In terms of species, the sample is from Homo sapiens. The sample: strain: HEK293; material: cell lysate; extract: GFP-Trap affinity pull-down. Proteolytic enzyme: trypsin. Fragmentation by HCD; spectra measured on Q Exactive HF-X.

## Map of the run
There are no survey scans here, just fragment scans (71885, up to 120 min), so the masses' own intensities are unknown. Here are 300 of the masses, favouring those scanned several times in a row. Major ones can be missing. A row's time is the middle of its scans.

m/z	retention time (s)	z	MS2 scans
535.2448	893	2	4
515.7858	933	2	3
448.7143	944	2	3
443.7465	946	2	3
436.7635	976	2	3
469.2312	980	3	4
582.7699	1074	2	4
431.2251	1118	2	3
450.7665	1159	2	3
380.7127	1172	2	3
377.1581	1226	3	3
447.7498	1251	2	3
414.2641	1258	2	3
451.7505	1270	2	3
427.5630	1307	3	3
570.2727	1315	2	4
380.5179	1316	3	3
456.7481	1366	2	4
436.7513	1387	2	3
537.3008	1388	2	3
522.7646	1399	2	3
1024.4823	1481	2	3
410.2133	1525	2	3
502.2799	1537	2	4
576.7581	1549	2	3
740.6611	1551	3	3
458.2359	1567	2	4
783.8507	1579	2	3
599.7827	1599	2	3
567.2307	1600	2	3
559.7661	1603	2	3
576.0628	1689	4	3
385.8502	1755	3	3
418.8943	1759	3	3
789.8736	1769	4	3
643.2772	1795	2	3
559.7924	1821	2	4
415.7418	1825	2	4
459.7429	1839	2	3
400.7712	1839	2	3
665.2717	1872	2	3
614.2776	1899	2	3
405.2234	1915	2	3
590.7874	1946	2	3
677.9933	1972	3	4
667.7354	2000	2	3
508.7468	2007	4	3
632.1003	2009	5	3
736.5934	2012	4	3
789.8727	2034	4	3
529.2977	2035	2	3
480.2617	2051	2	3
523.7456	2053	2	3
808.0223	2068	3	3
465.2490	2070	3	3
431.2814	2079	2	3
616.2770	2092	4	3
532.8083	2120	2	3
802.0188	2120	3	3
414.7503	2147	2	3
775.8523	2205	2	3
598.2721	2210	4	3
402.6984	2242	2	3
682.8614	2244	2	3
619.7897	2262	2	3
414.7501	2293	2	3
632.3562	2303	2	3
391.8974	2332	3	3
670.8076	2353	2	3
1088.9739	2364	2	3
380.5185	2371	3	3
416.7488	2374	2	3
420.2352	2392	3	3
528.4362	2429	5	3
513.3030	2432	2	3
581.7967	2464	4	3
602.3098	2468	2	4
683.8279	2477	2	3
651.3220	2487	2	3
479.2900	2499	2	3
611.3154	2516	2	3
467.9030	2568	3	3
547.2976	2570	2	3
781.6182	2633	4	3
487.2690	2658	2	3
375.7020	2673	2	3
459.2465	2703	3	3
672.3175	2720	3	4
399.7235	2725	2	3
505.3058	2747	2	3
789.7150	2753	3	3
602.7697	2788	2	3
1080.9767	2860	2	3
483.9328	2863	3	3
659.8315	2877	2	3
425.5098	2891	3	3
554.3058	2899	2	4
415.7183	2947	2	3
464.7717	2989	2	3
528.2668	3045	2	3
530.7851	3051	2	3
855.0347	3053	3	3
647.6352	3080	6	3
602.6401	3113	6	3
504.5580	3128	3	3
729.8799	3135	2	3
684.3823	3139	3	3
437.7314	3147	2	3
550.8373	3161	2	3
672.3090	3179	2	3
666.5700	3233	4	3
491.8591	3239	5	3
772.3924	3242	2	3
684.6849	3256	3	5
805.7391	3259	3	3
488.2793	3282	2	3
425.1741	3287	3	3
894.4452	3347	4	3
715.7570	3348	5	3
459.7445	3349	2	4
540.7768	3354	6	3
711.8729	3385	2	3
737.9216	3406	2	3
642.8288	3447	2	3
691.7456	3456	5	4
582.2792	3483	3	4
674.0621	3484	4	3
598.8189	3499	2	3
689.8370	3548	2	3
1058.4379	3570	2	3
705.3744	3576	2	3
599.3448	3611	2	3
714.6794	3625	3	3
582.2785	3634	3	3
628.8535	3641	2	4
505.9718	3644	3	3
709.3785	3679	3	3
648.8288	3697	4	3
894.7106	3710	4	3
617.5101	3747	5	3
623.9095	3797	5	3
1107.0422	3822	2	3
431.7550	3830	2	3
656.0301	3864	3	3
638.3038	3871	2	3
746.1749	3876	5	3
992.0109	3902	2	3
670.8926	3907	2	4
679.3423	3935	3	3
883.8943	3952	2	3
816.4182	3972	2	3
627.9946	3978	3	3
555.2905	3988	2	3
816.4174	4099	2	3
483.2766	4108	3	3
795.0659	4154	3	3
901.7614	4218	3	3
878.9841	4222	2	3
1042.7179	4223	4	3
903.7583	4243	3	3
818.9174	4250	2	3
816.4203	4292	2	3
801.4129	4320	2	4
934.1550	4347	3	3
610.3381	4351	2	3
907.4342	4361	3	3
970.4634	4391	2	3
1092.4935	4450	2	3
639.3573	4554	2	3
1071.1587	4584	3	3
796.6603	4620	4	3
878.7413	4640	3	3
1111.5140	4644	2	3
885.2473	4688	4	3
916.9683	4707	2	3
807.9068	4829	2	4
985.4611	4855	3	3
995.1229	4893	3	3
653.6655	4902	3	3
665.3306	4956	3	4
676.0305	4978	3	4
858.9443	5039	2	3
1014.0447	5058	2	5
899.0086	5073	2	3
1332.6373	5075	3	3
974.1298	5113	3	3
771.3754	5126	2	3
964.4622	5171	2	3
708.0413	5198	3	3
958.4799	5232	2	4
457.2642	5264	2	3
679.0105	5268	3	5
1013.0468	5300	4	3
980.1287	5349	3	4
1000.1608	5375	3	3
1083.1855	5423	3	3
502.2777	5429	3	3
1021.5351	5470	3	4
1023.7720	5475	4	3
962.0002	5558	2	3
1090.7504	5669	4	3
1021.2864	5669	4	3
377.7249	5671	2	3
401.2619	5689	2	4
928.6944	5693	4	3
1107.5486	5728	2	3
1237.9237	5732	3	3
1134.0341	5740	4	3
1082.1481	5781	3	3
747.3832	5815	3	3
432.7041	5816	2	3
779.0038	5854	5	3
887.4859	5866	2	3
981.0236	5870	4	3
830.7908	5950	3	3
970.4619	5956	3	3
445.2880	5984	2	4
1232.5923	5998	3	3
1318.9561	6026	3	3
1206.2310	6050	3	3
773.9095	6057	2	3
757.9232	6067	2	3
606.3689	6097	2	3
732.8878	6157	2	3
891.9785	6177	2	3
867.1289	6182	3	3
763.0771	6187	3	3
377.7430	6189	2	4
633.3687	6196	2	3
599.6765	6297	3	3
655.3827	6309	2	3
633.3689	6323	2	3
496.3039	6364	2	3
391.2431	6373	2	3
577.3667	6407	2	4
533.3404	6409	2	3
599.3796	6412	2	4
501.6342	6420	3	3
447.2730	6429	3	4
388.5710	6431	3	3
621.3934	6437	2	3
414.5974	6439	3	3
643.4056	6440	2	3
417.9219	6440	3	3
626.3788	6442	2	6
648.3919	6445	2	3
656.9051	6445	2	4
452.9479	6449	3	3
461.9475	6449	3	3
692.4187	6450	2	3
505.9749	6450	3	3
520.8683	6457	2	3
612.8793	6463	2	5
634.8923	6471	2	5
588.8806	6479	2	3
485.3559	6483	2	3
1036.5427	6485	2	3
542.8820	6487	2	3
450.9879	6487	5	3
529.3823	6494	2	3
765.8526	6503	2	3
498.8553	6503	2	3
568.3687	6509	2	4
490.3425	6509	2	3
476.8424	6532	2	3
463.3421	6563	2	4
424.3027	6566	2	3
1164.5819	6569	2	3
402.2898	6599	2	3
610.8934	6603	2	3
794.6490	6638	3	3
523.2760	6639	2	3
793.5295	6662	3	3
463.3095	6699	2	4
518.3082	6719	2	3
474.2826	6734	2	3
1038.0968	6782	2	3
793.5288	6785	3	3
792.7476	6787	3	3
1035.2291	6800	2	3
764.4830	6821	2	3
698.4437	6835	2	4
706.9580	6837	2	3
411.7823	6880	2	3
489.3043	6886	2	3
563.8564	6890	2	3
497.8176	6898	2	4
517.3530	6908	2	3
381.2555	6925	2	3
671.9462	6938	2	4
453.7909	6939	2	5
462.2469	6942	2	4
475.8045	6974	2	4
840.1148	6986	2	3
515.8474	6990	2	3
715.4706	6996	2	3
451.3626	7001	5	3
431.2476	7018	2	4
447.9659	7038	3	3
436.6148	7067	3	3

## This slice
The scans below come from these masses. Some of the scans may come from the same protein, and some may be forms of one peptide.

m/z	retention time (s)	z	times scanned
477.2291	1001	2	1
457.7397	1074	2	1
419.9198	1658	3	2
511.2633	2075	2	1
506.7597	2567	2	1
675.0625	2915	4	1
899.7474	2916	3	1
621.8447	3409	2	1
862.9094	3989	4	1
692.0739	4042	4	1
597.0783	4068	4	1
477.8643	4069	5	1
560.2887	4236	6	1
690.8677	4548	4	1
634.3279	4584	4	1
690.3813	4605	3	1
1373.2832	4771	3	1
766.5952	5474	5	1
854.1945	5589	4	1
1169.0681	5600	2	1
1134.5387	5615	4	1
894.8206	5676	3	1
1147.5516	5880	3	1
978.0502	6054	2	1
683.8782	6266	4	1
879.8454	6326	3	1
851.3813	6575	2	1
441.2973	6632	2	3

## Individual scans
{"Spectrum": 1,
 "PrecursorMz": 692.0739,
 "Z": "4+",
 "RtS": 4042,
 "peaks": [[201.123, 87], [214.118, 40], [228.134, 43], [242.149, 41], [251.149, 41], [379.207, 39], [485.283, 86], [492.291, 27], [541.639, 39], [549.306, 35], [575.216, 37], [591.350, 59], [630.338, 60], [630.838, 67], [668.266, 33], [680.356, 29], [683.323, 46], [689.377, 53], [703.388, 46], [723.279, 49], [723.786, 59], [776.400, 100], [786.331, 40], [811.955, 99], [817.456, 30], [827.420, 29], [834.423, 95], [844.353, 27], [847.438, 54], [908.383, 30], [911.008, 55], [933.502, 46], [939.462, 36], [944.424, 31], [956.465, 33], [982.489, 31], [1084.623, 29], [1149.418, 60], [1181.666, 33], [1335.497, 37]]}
Marked peaks: 683.323 y6+, 786.331 y7+ +C, 1149.418 y10+ +CME, 575.216 y10++, 1335.497 y12+ +SV, 668.266 y12++, 251.149 b2+ +IH, 379.207 b3+ +Q, 492.291 b4+ +I, 549.306 b5+ +G, 703.388 b7+ +PG, 834.423 b8+ +M, 933.502 b9+ +V, 723.279 y13-H2O++, 723.786 y13-NH3++, 844.353 y15-NH3++, 908.383 y16-NH3++
Putative peptide: IHQIGPGMVQQIQSVCMECQGHGER
Probability: 90%
Competing matches: n/a

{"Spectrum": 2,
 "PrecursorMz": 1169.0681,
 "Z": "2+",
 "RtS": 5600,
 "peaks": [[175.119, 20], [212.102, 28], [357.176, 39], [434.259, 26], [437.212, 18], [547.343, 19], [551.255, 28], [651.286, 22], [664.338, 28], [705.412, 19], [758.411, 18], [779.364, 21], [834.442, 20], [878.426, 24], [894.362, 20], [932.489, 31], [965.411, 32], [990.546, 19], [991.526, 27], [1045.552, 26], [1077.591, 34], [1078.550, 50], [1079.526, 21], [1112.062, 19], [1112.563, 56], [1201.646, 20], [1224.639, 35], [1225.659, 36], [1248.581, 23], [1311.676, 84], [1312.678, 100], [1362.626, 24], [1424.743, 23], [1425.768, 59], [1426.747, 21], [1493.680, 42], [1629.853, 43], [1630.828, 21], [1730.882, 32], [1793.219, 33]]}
Marked peaks: 175.119 y1+ +R, 651.286 y6+, 894.362 y8+ +QD, 965.411 y9+ +A, 1248.581 y12+ +GIL, 1362.626 y13+ +N, 1493.680 y14+ +M, 357.176 b3+ +VEQ, 1425.768 b13-H2O+, 1426.747 b13-NH3+
Putative peptide: VEQLFQVMNGILAQDSACSQR
Probability: 90%
Competing matches: n/a
Likely interfering peptide: SSSNSGSTGFISFSGVESALSSLK (2+, m/z 1168.57): 434.259 y4+, 547.343 y5+, 705.412 y7+, 990.546 y10+, 1224.639 y12+, 1311.676 y13+

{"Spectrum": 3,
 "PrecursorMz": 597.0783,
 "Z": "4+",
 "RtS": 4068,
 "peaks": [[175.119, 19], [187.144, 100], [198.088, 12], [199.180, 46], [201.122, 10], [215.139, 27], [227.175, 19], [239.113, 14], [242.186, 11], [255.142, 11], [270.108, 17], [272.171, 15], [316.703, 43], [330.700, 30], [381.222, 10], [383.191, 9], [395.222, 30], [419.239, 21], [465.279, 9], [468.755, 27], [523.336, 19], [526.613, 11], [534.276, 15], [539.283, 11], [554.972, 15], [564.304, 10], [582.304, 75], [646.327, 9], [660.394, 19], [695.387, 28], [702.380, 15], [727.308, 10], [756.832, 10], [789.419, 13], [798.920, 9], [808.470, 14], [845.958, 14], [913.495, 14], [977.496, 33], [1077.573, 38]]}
Marked peaks: 175.119 y1+ +R, 272.171 y2+ +P, 419.239 y3+ +F, 582.304 y4+ +Y, 695.387 y5+ +L, 808.470 y6+ +L, 1077.573 y9+ +PGD, 523.336 b5+, 660.394 b6+ +H, 330.700 b6++, 395.222 b7++ +E, 468.755 b8++ +F, 534.276 b9++ +M, 789.419 b14++, 526.613 b14+++, 845.958 b15++ +L, 564.304 b15+++, 255.142 y2-NH3+, 199.180 internal-LL-CO, 227.175 internal-LL, 242.186 internal-LK, 270.108 internal-PGD, 383.191 internal-PGDL
Putative peptide: IGRPVHEFMLKPGDLLYFPR
Probability: 99%
Competing matches: n/a

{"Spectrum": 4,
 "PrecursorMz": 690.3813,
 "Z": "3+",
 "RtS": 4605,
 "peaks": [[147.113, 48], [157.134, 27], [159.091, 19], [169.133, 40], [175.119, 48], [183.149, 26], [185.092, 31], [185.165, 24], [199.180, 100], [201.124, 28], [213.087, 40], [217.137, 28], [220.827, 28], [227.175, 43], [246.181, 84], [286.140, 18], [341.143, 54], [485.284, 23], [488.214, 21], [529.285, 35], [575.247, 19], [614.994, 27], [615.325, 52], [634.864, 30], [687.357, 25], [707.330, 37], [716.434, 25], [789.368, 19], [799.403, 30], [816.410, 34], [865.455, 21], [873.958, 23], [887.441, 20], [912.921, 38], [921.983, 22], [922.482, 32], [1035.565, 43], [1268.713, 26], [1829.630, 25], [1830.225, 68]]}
Marked peaks: 147.113 y1+ +K, 246.181 y2+ +V, 716.434 y6+, 1268.713 y11+, 634.864 y11++, 921.983 y16++, 614.994 y16+++, 227.175 b2+ +IL, 199.180 a2+, 341.143 internal-PDQ, 488.214 internal-PDQF, 575.247 internal-PDQFS, 615.325 y16+++ 13C, 922.482 y16++ 13C
Putative peptide: ILPDQFSPLNEVLKNDVK
Probability: 90%
Competing matches: n/a

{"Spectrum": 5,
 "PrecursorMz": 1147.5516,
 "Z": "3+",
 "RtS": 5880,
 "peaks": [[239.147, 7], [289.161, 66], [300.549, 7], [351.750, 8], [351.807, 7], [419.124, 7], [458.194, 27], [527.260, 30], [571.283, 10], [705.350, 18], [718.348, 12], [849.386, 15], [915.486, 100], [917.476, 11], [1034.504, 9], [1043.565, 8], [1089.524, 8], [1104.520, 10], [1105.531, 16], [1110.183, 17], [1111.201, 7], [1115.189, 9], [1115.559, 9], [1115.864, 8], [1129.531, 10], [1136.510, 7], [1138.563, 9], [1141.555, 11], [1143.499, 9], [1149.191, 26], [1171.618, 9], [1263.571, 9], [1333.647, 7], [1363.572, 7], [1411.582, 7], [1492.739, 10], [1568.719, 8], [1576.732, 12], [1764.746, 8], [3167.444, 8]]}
Marked peaks: 289.161 y2+ +NR, 705.350 y6+, 915.486 y8+ +PI, 1043.565 y9+ +K, 1171.618 y21++, 458.194 b4+, 571.283 b5+ +L, 718.348 b6+ +F, 849.386 b7+ +M, 1568.719 b13+, 1263.571 b22++, 1576.732 b28++, 1141.555 parent-H2O+++
Putative peptide: RGEDLFMCM(+15.99)DIQLVE(-18.01)ALCGFQKPISTLDNR
Probability: 20%
Competing matches: RGEDLFMCM(+15.99)D(-18.01)IQLVEALCGFQKPISTLDNR (15%); something else (65%)
The fragments leave the site open.

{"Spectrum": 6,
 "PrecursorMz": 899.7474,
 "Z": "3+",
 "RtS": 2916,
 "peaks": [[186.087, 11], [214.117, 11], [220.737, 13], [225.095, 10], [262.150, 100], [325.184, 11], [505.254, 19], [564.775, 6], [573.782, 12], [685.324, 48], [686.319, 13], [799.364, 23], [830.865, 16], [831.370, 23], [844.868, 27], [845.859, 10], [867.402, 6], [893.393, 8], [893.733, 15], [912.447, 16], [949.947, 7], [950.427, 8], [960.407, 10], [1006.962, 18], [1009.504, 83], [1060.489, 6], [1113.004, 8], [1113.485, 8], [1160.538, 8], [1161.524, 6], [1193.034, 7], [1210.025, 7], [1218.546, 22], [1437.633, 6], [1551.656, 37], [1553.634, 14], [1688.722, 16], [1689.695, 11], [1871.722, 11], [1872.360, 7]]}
Marked peaks: 262.150 y2+ +SR, 685.324 y6+, 799.364 y7+ +N, 912.447 y8+ +L, 1009.504 y9+ +P, 505.254 y9++, 573.782 y10++ +H, 1113.004 y19++, 186.087 b2+ +AN, 960.407 b9+, 1160.538 b11+ +VT, 1551.656 b14+ +FED, 1688.722 b15+ +H, 844.868 b15++, 893.393 b16++ +P, 949.947 b17++ +L, 1006.962 b18++ +N, 1218.546 b22++, 564.775 y10-H2O++, 1060.489 y18-H2O++, 1210.025 b22-NH3++, 893.733 parent-H2O+++, 325.184 internal-PLN
Putative peptide: ANMGVSREDVTFEDHPLNPNPDSR
Probability: 90%
Competing matches: n/a

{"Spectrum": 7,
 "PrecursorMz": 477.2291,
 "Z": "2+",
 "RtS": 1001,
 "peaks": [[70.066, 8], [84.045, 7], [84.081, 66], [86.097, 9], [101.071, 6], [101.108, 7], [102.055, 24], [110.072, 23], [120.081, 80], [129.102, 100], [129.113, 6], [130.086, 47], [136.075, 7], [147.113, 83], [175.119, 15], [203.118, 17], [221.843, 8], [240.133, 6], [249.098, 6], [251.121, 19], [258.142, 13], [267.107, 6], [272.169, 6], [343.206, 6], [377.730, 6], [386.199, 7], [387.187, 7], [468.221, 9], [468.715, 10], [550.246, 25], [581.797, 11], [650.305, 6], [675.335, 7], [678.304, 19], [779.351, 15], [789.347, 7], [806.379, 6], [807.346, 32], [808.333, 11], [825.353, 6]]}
Marked peaks: 147.113 y1+ +K, 675.335 y5+, 806.379 y6+ +M, 550.246 b4+, 678.304 b5+ +Q, 807.346 b6+ +E, 129.102 y1-H2O+, 130.086 y1-NH3+, 258.142 y2-H2O+, 386.199 y3-H2O+, 387.187 y3-NH3+, 251.121 a2+, 650.305 a5+, 779.351 a6+, 468.221 parent-H2O++, 468.715 parent-NH3++, 84.045 imm(E-H2O), 84.081 imm(K-NH3), 101.071 imm(Q), 101.108 imm(K), 102.055 imm(E), 120.081 imm(F), 129.113 imm(R)
Putative peptide: FMRDQEK
Probability: 99%
Competing matches: n/a

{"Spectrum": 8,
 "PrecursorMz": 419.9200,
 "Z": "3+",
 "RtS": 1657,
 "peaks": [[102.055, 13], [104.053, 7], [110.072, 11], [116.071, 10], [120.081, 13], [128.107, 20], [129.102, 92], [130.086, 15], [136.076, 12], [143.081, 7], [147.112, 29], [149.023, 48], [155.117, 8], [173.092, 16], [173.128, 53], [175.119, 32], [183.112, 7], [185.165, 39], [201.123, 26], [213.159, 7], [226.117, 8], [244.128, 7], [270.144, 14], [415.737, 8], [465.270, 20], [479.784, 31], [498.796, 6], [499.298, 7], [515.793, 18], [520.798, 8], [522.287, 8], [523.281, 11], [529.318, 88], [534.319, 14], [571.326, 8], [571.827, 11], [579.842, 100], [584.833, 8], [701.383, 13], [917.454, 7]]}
Marked peaks: 147.112 y1+ +K, 479.784 y8++, 529.318 y9++ +V, 579.842 y10++ +T, 201.123 b2+ +VT, 129.102 y1-H2O+, 130.086 y1-NH3+, 571.326 y10-NH3++, 183.112 b2-H2O+, 498.796 b9-H2O++, 173.128 a2+, 104.053 imm(M), 499.298 b9-H2O++ 13C, 571.827 y10-NH3++ 13C
Putative peptide: VTVMASLRRPK
Probability: 90%
Competing matches: n/a

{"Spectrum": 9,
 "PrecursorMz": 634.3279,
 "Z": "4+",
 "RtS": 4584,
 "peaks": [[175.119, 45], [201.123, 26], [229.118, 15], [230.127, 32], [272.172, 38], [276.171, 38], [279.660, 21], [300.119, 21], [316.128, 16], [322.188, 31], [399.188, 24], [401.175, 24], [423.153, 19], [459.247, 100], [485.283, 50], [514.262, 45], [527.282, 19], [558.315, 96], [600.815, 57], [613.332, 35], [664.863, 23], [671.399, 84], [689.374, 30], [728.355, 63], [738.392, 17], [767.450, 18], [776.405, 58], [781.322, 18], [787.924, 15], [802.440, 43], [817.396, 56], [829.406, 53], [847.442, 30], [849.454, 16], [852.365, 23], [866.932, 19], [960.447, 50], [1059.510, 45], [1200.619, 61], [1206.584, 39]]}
Marked peaks: 175.119 y1+ +R, 322.188 y2+ +F, 459.247 y3+ +H, 230.127 y3++, 558.315 y4+ +V, 279.660 y4++, 671.399 y5+ +L, 802.440 y6+ +M, 1200.619 y10+, 600.815 y10++, 664.863 y11++ +K, 738.392 y12++ +F, 787.924 y13++ +V, 401.175 b3+ +RED, 514.262 b4+ +I, 613.332 b5+ +V, 728.355 b6+ +D, 829.406 b7+ +T, 960.447 b8+ +M, 1059.510 b9+ +V, 1206.584 b10+ +F, 817.396 b14++, 866.932 b15++ +V, 201.123 internal-DI-CO, 229.118 internal-DI, 276.171 internal-FK, 300.119 internal-PSD, 399.188 internal-PSDV
Putative peptide: REDIVDTMVFKPSDVMLVHFR
Probability: 99%
Competing matches: n/a

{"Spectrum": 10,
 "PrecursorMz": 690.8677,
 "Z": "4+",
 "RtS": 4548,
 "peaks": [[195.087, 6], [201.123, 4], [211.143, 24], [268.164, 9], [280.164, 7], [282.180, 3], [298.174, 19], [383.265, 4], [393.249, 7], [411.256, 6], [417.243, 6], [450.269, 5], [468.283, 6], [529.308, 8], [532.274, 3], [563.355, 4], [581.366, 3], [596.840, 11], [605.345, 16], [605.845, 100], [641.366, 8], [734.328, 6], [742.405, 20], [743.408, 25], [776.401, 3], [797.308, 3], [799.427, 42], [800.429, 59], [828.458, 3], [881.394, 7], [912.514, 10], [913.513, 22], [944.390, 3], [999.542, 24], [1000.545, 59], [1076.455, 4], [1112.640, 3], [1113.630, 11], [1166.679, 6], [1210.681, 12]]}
Marked peaks: 529.308 y5+, 828.458 y8+ +GIE, 1166.679 y11+ +PLK, 195.087 b2+ +GH, 797.308 b7+, 944.390 b8+ +F
Putative peptide: GHATDEWFLLSSHIPLKGIEPGSLR
Probability: 90%
Competing matches: n/a
Likely interfering peptide: VAPLSLGPIDIER (2+, m/z 690.40): 268.164 b3+, 417.243 y3+, 468.283 b5+, 532.274 y4+, 581.366 b6+, 742.405 y6+, 799.427 y7+, 912.514 y8+, 999.542 y9+

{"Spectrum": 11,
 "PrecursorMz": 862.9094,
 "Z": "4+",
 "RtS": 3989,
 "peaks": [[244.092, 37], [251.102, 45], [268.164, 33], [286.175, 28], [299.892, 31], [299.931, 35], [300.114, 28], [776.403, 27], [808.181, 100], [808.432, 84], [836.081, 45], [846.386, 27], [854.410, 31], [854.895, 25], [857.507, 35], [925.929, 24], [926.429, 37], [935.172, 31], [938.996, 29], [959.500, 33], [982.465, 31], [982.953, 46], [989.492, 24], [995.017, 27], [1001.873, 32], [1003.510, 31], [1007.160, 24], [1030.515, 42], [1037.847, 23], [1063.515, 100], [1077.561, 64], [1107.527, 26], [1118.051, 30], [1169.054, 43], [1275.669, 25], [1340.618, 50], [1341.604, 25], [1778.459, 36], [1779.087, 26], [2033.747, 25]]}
Marked peaks: no ion series assigned
Putative peptide: no peptide assigned

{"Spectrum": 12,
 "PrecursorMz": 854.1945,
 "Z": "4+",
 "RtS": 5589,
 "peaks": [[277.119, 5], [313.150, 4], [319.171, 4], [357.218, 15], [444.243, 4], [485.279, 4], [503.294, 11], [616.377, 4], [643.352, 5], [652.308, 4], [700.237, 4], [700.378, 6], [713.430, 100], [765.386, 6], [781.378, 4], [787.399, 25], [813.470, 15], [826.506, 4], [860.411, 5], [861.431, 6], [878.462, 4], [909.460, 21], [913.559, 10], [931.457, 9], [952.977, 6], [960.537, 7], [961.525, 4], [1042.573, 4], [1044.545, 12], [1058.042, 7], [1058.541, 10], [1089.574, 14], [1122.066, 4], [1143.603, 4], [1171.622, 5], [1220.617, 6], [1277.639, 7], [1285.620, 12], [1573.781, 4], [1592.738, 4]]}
Marked peaks: 319.171 y3+ +SGR, 503.294 y5+ +AL, 616.377 y6+ +I, 713.430 y7+ +P, 357.218 y7++, 826.506 y8+ +I, 913.559 y9+ +S, 1042.573 y10+ +E, 1171.622 y11+ +E, 643.352 b5+, 700.378 b6+ +G, 813.470 b7+ +I, 960.537 b8+ +F, 1089.574 b9+ +E, 1220.617 b10+ +M, 1277.639 b11+ +G, 1592.738 b13+ +WE, 909.460 b15++ +KP, 952.977 b16++ +S, 1058.042 b18++ +PI, 1122.066 b19++ +Q, 485.279 y5-H2O+, 1285.620 b22-H2O++, 277.119 internal-FE, 1058.541 b18++ 13C
Putative peptide: RELLMGIFEMGWEKPSPIQEESIPIALSGR
Probability: 99%
Competing matches: n/a

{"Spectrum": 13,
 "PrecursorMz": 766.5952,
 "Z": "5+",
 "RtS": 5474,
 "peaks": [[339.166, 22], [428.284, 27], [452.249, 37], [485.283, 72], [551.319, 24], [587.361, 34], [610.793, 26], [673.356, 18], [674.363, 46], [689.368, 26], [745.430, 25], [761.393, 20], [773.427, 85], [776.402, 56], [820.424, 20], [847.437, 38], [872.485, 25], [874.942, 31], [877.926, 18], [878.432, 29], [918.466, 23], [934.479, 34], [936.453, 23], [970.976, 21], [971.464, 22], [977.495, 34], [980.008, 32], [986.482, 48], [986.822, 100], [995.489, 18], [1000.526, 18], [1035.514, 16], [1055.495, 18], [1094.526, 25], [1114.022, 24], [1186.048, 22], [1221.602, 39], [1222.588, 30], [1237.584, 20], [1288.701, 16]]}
Marked peaks: 587.361 y5+, 986.482 y26+++, 674.363 b5+, 773.427 b6+ +V, 872.485 b7+ +V, 485.283 b8++ +P, 745.430 a6+, 986.822 y26+++ 13C
Putative peptide: FRLEQVVPAFQDLVYGWNRHEVASVEGDPVIMK
Probability: 60%
Competing matches: something else (40%)

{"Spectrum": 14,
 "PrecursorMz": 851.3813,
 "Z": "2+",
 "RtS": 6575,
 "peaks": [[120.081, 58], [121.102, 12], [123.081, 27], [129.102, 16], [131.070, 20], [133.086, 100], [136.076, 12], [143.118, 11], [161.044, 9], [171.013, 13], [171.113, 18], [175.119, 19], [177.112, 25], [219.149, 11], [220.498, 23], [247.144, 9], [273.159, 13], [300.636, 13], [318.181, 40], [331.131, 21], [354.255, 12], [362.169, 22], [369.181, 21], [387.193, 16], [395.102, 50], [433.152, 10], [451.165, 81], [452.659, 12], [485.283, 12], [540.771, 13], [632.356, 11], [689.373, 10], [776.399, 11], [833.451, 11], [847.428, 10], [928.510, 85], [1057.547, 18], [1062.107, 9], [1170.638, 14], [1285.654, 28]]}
Marked peaks: no ion series assigned
Putative peptide: no confident match

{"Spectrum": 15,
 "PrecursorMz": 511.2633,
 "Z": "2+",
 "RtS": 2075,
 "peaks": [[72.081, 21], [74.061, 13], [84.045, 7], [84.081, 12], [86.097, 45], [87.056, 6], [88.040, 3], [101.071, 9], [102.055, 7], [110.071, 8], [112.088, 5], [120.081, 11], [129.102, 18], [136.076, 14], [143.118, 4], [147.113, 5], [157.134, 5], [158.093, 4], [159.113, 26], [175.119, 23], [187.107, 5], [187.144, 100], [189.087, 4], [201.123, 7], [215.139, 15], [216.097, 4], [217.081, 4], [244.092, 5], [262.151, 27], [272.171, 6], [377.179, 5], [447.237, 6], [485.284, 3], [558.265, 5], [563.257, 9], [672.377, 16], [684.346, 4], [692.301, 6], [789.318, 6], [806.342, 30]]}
Marked peaks: 175.119 y1+ +R, 558.265 y4+ +GYY, 684.346 b6+, 158.093 y1-NH3+, 447.237 b4-NH3+, 84.045 a1+, 72.081 imm(V), 101.071 imm(Q), 112.088 imm(R-NH3), 136.076 imm(Y)
Putative peptide: (-17.03)-QPVRGYYR
Probability: 90%
Competing matches: n/a
Likely interfering peptide: TLNEWDSR (2+, m/z 510.74): 215.139 b2+, 262.151 y2+, 377.179 y3+, 563.257 y4+, 692.301 y5+, 806.342 y6+

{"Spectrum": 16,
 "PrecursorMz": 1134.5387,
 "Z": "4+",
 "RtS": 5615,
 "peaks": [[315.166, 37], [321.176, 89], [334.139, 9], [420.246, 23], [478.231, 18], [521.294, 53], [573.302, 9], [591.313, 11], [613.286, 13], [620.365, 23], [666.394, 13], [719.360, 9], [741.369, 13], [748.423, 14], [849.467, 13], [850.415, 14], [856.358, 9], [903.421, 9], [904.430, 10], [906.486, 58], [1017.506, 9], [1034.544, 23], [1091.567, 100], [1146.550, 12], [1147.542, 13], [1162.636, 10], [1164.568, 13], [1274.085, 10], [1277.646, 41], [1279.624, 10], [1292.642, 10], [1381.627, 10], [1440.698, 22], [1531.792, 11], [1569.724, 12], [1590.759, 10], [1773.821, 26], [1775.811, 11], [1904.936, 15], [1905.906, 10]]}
Marked peaks: no ion series assigned
Putative peptide: not identified

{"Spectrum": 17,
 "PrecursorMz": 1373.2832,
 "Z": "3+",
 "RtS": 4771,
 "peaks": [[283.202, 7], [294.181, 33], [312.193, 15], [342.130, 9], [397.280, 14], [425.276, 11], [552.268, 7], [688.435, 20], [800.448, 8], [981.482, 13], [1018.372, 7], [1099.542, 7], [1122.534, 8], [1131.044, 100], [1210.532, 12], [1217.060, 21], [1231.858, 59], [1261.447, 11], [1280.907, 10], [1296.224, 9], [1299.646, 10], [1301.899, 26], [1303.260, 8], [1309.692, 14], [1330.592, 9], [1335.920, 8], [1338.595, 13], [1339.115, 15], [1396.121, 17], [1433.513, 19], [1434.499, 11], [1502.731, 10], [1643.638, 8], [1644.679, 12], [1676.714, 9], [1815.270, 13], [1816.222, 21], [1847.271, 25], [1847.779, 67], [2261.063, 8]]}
Marked peaks: 688.435 y6+, 981.482 y16++, 2261.063 y19+ +PSD, 1131.044 y19++, 1217.060 y21++ +GD, 1338.595 y23++ +QD, 1396.121 y24++ +D, 1676.714 y29++, 1847.271 y32++ +PED, 1301.899 y34+++ +PL, 312.193 b3+ +LTP, 425.276 b4+ +L, 1122.534 y19-NH3++, 294.181 b3-H2O+, 1210.532 b11-H2O+, 397.280 a4+, 342.130 internal-PED, 552.268 internal-PLPED, 1847.779 y32++ 13C
Putative peptide: LTPLPEDNSM(+15.99)NVDQDGDPSDRMEVQEQEEDISSLIR
Probability: 90%
Competing matches: n/a

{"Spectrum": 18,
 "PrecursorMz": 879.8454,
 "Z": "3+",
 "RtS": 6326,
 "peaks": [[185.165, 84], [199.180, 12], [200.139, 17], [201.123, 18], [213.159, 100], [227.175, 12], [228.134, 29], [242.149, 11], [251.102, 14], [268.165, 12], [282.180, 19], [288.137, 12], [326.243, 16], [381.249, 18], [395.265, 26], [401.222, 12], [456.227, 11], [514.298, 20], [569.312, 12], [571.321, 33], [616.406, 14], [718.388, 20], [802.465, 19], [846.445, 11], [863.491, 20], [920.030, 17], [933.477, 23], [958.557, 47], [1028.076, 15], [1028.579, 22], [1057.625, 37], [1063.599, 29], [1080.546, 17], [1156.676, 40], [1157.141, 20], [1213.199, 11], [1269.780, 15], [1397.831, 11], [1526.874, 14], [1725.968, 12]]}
Marked peaks: 616.406 y5+, 802.465 y7+ +AD, 958.557 y9+ +GV, 1057.625 y10+ +V, 1269.780 y12+ +LV, 1397.831 y13+ +Q, 1526.874 y14+ +E, 1725.968 y16+ +AQ, 863.491 y16++, 920.030 y17++ +L, 1028.076 y19++ +CI, 1063.599 y20++ +A, 1213.199 y23++ +LSV, 213.159 b2+ +VL, 326.243 b3+ +L, 395.265 b4-H2O+, 185.165 a2+, 199.180 internal-LL-CO, 201.123 internal-LS, 227.175 internal-LL, 228.134 internal-GVA, 242.149 internal-QL, 288.137 internal-ACI, 401.222 internal-ACIL, 1028.579 y19++ 13C
Putative peptide: VLLSVACILAQEQLVVGVADKDLLK
Probability: 99%
Competing matches: n/a

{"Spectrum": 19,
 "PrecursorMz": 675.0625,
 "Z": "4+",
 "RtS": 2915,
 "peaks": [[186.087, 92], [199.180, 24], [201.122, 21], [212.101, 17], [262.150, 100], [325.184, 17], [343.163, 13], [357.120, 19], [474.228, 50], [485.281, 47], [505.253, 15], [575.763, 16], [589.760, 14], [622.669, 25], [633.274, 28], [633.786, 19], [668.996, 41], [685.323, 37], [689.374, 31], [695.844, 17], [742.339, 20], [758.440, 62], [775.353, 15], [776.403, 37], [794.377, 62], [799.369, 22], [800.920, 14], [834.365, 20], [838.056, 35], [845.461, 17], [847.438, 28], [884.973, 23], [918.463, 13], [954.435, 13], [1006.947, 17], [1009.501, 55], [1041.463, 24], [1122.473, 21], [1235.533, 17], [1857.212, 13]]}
The same neutral mass as scan 6, at another charge and at about the same time. The peaks in common include that scan's b2+, b18++, y2+, y6+, y7+, y9+ and y9++.
Marked peaks: 262.150 y2+ +SR, 474.228 y4+ +PD, 685.323 y6+ +PN, 343.163 y6++, 799.369 y7+ +N, 1009.501 y9+ +PL, 505.253 y9++, 742.339 y19+++, 775.353 y20+++ +V, 794.377 y21+++ +G, 838.056 y22+++ +M, 186.087 b2+ +AN, 1006.947 b18++, 357.120 b4-NH3+, 1041.463 b10-H2O+, 201.122 internal-VT, 212.101 internal-NP, 325.184 internal-PLN
Putative peptide: ANMGVSREDVTFEDHPLNPNPDSR
Probability: 90%
Competing matches: n/a

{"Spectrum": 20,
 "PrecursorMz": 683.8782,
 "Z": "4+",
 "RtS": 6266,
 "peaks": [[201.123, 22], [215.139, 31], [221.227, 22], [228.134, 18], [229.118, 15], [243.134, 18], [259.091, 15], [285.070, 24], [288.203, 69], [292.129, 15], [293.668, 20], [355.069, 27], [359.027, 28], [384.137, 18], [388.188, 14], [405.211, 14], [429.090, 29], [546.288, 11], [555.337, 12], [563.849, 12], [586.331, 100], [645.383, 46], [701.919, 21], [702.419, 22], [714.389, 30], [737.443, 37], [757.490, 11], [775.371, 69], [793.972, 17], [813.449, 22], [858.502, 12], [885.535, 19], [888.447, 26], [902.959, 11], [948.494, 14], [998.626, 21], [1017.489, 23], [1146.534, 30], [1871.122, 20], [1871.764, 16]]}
Marked peaks: 288.203 y2+ +LR, 757.490 y6+, 885.535 y7+ +Q, 998.626 y8+ +I, 563.849 y9++ +Q, 645.383 y10++ +Y, 701.919 y11++ +L, 737.443 y12++ +A, 793.972 y13++ +L, 858.502 y14++ +E, 775.371 b6+, 388.188 b6++, 888.447 b7+ +L, 1017.489 b8+ +E, 1146.534 b9+ +E, 555.337 y9-NH3++, 201.123 internal-DL-CO, 215.139 internal-LE-CO, 229.118 internal-DL, 243.134 internal-LE, 259.091 internal-EE, 292.129 internal-YQ, 405.211 internal-LYQ, 702.419 y11++ 13C
Putative peptide: FRLENDLEELALYQIQLLKDLR
Probability: 99%
Competing matches: n/a

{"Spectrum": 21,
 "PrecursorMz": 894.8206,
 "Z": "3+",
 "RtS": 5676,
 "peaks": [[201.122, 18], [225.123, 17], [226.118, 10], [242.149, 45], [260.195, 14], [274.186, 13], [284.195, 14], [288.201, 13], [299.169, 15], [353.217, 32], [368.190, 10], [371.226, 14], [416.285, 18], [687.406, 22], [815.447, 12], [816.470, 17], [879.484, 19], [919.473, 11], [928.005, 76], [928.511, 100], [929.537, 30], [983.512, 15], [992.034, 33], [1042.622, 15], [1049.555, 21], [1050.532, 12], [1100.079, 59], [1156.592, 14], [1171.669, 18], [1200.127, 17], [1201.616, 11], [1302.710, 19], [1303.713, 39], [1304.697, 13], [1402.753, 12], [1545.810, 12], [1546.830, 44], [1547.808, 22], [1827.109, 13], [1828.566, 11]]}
Marked peaks: 274.186 y2+ +VR, 1547.808 y13+, 879.484 y15++ +PL, 928.005 y16++ +P, 992.034 y17++ +Q, 1049.555 y18++ +D, 1100.079 y19++ +T, 1200.127 y21++ +SI, 284.195 b3+ +GIL, 371.226 b4+ +S, 983.512 y17-NH3++, 1304.697 y23-NH3++, 353.217 b4-H2O+, 928.511 y16++ 13C
Putative peptide: GILSITDQPPLVQAIFSRDVEEVR
Probability: 90%
Competing matches: n/a
Likely interfering peptide: LQGSVMELLQGVDGVIK (2+, m/z 893.49): 242.149 b2+, 260.195 y2+, 299.169 b3+, 416.285 y4+, 687.406 y7+, 1156.592 b11+

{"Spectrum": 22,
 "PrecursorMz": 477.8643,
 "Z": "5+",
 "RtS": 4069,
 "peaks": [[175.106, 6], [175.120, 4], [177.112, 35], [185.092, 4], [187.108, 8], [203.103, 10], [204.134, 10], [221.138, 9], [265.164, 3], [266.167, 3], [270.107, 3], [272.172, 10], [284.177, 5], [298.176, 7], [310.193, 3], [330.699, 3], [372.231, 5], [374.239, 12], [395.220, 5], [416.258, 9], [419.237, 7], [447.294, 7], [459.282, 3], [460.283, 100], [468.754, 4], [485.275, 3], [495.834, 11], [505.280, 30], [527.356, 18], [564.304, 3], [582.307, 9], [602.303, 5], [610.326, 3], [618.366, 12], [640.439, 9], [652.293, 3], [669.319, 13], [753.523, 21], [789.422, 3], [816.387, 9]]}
The same neutral mass as scan 3, in a different charge state and at about the same time. Recurring here: scan 3's b6++, b7++, b8++, b15+++, y1+, y2+, y3+ and y4+.
Marked peaks: 175.120 y1+ +R, 272.172 y2+ +P, 419.237 y3+ +F, 582.307 y4+ +Y, 330.699 b6++, 789.422 b7+ +E, 395.220 b7++, 468.754 b8++ +F, 564.304 b15+++
Putative peptide: IGRPVHEFMLKPGDLLYFPR
Probability: 90%
Competing matches: n/a
Likely interfering peptide: DVKPDNFLMGLGK (3+, m/z 478.59): 204.134 y2+, 374.239 y4+, 505.280 y5+, 669.319 b6+, 816.387 b7+

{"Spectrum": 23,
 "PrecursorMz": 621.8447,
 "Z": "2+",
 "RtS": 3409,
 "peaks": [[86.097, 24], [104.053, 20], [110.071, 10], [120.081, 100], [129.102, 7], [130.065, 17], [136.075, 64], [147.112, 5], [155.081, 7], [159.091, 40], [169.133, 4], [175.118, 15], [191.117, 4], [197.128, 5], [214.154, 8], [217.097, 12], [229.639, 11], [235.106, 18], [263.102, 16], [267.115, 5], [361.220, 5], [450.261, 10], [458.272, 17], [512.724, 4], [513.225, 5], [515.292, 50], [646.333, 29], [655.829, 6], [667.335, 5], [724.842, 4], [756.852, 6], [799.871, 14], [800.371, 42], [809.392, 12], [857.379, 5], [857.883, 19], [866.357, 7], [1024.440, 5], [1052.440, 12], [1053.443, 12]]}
Marked peaks: 147.112 y1+ +K, 129.102 y1-H2O+, 214.154 a2+, 86.097 imm(L/I), 159.091 imm(W)
Putative peptide: QIWNSPAISVK
Probability: 60%
Competing matches: PEVSLVREASR (5%); something else (35%)
Another sequence also explains some of the peaks.
Likely interfering peptide: FDSSDRSAWYMGPVSR (3+, m/z 620.95): 175.118 y1+, 263.102 b2+, 361.220 y3+, 458.272 y4+, 515.292 y5+, 646.333 y6+, 809.392 y7+, 1052.440 b9+

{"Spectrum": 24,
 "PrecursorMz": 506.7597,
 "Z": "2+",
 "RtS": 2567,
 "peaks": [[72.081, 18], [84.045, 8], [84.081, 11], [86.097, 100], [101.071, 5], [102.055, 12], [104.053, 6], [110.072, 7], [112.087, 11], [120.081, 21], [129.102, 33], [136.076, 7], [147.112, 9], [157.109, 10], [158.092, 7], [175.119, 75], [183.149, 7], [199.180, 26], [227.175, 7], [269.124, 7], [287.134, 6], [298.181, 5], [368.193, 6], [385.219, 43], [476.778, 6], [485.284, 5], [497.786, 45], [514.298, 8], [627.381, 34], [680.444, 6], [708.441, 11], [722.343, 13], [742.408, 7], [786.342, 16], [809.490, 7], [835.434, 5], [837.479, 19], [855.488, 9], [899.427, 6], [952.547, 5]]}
Marked peaks: 175.119 y1+ +R, 786.342 y6+, 899.427 y7+ +L, 227.175 b2+ +IL, 157.109 y1-H2O+, 158.092 y1-NH3+, 722.343 y6-CH4SO+, 835.434 y7-CH4SO+, 199.180 a2+, 72.081 imm(V), 86.097 imm(L/I), 104.053 imm(M), 112.087 imm(R-NH3), 136.076 imm(Y)
Putative peptide: ILDVM(+15.99)YSR
Probability: 90%
Competing matches: n/a
Likely interfering peptide: RLDLPIER (2+, m/z 506.30): 385.219 b3+, 514.298 y4+, 627.381 y5+, 708.441 b6+, 742.408 y6+, 837.479 b7+, 855.488 y7+

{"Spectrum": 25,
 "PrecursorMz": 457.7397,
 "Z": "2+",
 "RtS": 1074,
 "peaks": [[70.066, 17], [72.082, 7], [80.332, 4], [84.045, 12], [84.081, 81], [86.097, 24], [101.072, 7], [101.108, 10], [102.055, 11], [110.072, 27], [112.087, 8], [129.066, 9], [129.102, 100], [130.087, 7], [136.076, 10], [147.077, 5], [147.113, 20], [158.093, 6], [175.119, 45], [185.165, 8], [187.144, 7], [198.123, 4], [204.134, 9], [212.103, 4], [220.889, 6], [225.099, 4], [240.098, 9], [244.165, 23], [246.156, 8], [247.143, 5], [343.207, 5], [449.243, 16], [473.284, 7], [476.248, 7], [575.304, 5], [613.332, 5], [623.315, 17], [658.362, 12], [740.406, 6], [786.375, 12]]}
Marked peaks: 147.113 y1+ +K, 204.134 y2+ +G, 476.248 y5+ +SGQ, 623.315 y6+ +F, 786.375 y7+ +Y, 129.102 y1-H2O+, 130.087 y1-NH3+, 101.108 a1+, 84.045 imm(Q-NH3), 84.081 imm(K-NH3), 101.072 imm(Q), 136.076 imm(Y)
Putative peptide: KYFSGQGK
Probability: 99%
Competing matches: n/a

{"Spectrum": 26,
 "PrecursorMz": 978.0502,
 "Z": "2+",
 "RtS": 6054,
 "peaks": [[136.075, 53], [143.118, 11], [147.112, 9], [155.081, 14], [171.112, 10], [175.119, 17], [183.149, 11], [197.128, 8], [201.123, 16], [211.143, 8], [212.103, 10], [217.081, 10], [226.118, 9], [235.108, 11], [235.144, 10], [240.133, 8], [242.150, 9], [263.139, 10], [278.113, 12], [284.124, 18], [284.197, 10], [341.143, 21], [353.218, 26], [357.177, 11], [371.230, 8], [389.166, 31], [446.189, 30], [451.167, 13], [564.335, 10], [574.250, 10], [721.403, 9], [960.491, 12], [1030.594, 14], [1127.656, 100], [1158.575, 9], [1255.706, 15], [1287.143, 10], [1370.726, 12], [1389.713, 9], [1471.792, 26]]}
Compared with scan 21, this peptide measures about 727.35 Da lighter. The peaks in common include that scan's b3+ and b4+. Shifted by that mass, divided by the ion's charge: scan 21's y16++ to 564.335 (y10++ here).
Marked peaks: 175.119 y1+ +R, 721.403 y6+, 1030.594 y9+ +PLV, 1127.656 y10+ +P, 564.335 y10++, 1255.706 y11+ +Q, 1370.726 y12+ +D, 1471.792 y13+ +T, 171.112 b2+ +GI, 284.197 b3+ +L, 371.230 b4+ +S, 353.218 b4-H2O+, 143.118 a2+, 183.149 internal-PL-CO, 201.123 internal-LS, 211.143 internal-PL, 217.081 internal-TD, 226.118 internal-QP, 235.108 internal-FS, 341.143 internal-DQP
Putative peptide: GILSITDQPPLVQAIFSR
Probability: 99%
Competing matches: n/a

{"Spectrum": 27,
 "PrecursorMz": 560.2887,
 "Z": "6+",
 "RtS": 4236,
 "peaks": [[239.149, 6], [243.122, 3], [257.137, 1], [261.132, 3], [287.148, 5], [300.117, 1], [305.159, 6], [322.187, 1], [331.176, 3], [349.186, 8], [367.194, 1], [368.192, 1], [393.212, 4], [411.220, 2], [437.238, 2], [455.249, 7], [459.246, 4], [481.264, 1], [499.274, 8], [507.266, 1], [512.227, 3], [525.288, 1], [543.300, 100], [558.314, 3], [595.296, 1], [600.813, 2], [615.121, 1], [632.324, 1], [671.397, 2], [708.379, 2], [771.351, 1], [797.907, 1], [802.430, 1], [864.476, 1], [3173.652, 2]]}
Relative to scan 9, this peptide measures about 822.41 Da heavier. Recurring here: scan 9's y2+, y3+, y4+, y5+ and y10++.
Marked peaks: 322.187 y2+ +FR, 459.246 y3+ +H, 558.314 y4+ +V, 671.397 y5+ +L, 600.813 y10++, 305.159 y2-NH3+, 393.212 y6-NH3++
Putative peptide: ASEPAGGPRREDIVDTMVFKPSDVMLVHFR
Probability: 60%
Competing matches: something else (40%)

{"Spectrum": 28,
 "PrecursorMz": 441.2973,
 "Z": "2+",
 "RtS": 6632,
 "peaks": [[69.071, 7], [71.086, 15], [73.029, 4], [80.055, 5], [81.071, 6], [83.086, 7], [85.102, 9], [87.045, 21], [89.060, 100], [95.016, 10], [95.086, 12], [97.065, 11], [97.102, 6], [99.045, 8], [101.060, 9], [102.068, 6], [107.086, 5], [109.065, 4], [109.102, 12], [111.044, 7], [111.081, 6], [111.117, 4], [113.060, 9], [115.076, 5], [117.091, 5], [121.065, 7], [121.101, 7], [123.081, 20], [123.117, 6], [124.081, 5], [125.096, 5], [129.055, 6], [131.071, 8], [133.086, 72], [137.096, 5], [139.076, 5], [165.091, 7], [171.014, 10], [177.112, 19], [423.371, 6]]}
Marked peaks: no ion series assigned
Putative peptide: unidentified

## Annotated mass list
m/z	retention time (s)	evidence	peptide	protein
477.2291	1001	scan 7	FMRDQEK	PRKDC
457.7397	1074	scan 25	KYFSGQGK	CDC25C
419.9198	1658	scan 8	VTVMASLRRPK	PRKDC
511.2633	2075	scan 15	(-17.03)-QPVRGYYR	COASY
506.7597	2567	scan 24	ILDVM(+15.99)YSR	PRKDC
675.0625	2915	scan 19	ANMGVSREDVTFEDHPLNPNPDSR	TBC1D13
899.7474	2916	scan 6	ANMGVSREDVTFEDHPLNPNPDSR	TBC1D13
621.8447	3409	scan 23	QIWNSPAISVK (uncertain)	RIOX2, if the peptide is right
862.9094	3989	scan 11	unknown	-
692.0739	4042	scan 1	IHQIGPGMVQQIQSVCMECQGHGER	DNAJA1
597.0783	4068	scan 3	IGRPVHEFMLKPGDLLYFPR	RIOX2
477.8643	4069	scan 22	IGRPVHEFMLKPGDLLYFPR	RIOX2
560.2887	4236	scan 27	ASEPAGGPRREDIVDTMVFKPSDVMLVHFR (uncertain)	ATXN2L, if the peptide is right
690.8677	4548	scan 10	GHATDEWFLLSSHIPLKGIEPGSLR	RASA1
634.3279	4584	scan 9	REDIVDTMVFKPSDVMLVHFR	ATXN2L
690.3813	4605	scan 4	ILPDQFSPLNEVLKNDVK	DMXL1
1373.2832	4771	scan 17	LTPLPEDNSM(+15.99)NVDQDGDPSDRMEVQEQEEDISSLIR	PRKDC
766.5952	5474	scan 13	FRLEQVVPAFQDLVYGWNRHEVASVEGDPVIMK (uncertain)	EARS2, if the peptide is right
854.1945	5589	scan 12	RELLMGIFEMGWEKPSPIQEESIPIALSGR	DDX6
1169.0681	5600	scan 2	VEQLFQVMNGILAQDSACSQR	PRKDC
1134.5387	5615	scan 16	unknown	-
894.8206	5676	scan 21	GILSITDQPPLVQAIFSRDVEEVR	ANKRD52
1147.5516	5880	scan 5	RGEDLFMCM(+15.99)DIQLVE(-18.01)ALCGFQKPISTLDNR (only a guess)	DNAJA1, if the peptide is right
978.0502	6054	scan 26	GILSITDQPPLVQAIFSR	ANKRD52
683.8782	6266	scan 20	FRLENDLEELALYQIQLLKDLR	COASY
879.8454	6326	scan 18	VLLSVACILAQEQLVVGVADKDLLK	COASY
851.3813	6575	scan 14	unknown	-
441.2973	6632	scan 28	unknown	-

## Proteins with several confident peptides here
- Scans 2, 7, 8, 17 and 24: 5 peptides of DNA-dependent protein kinase catalytic subunit (PRKDC, P78527). These scans cover residues 1876-1883, 2732-2738, 3197-3232, 3726-3736 and 3764-3784 of its 4128 residues.
- Scans 15, 18 and 20: 3 peptides of Bifunctional coenzyme A synthase (COASY, Q13057). These scans cover residues 186-193, 209-233 and 301-322 of its 564 residues.
- Scans 21 and 26: 2 peptides of Serine/threonine-protein phosphatase 6 regulatory ankyrin repeat subunit C (ANKRD52, Q8NB46). These scans cover residues 2-25 of its 1076 residues.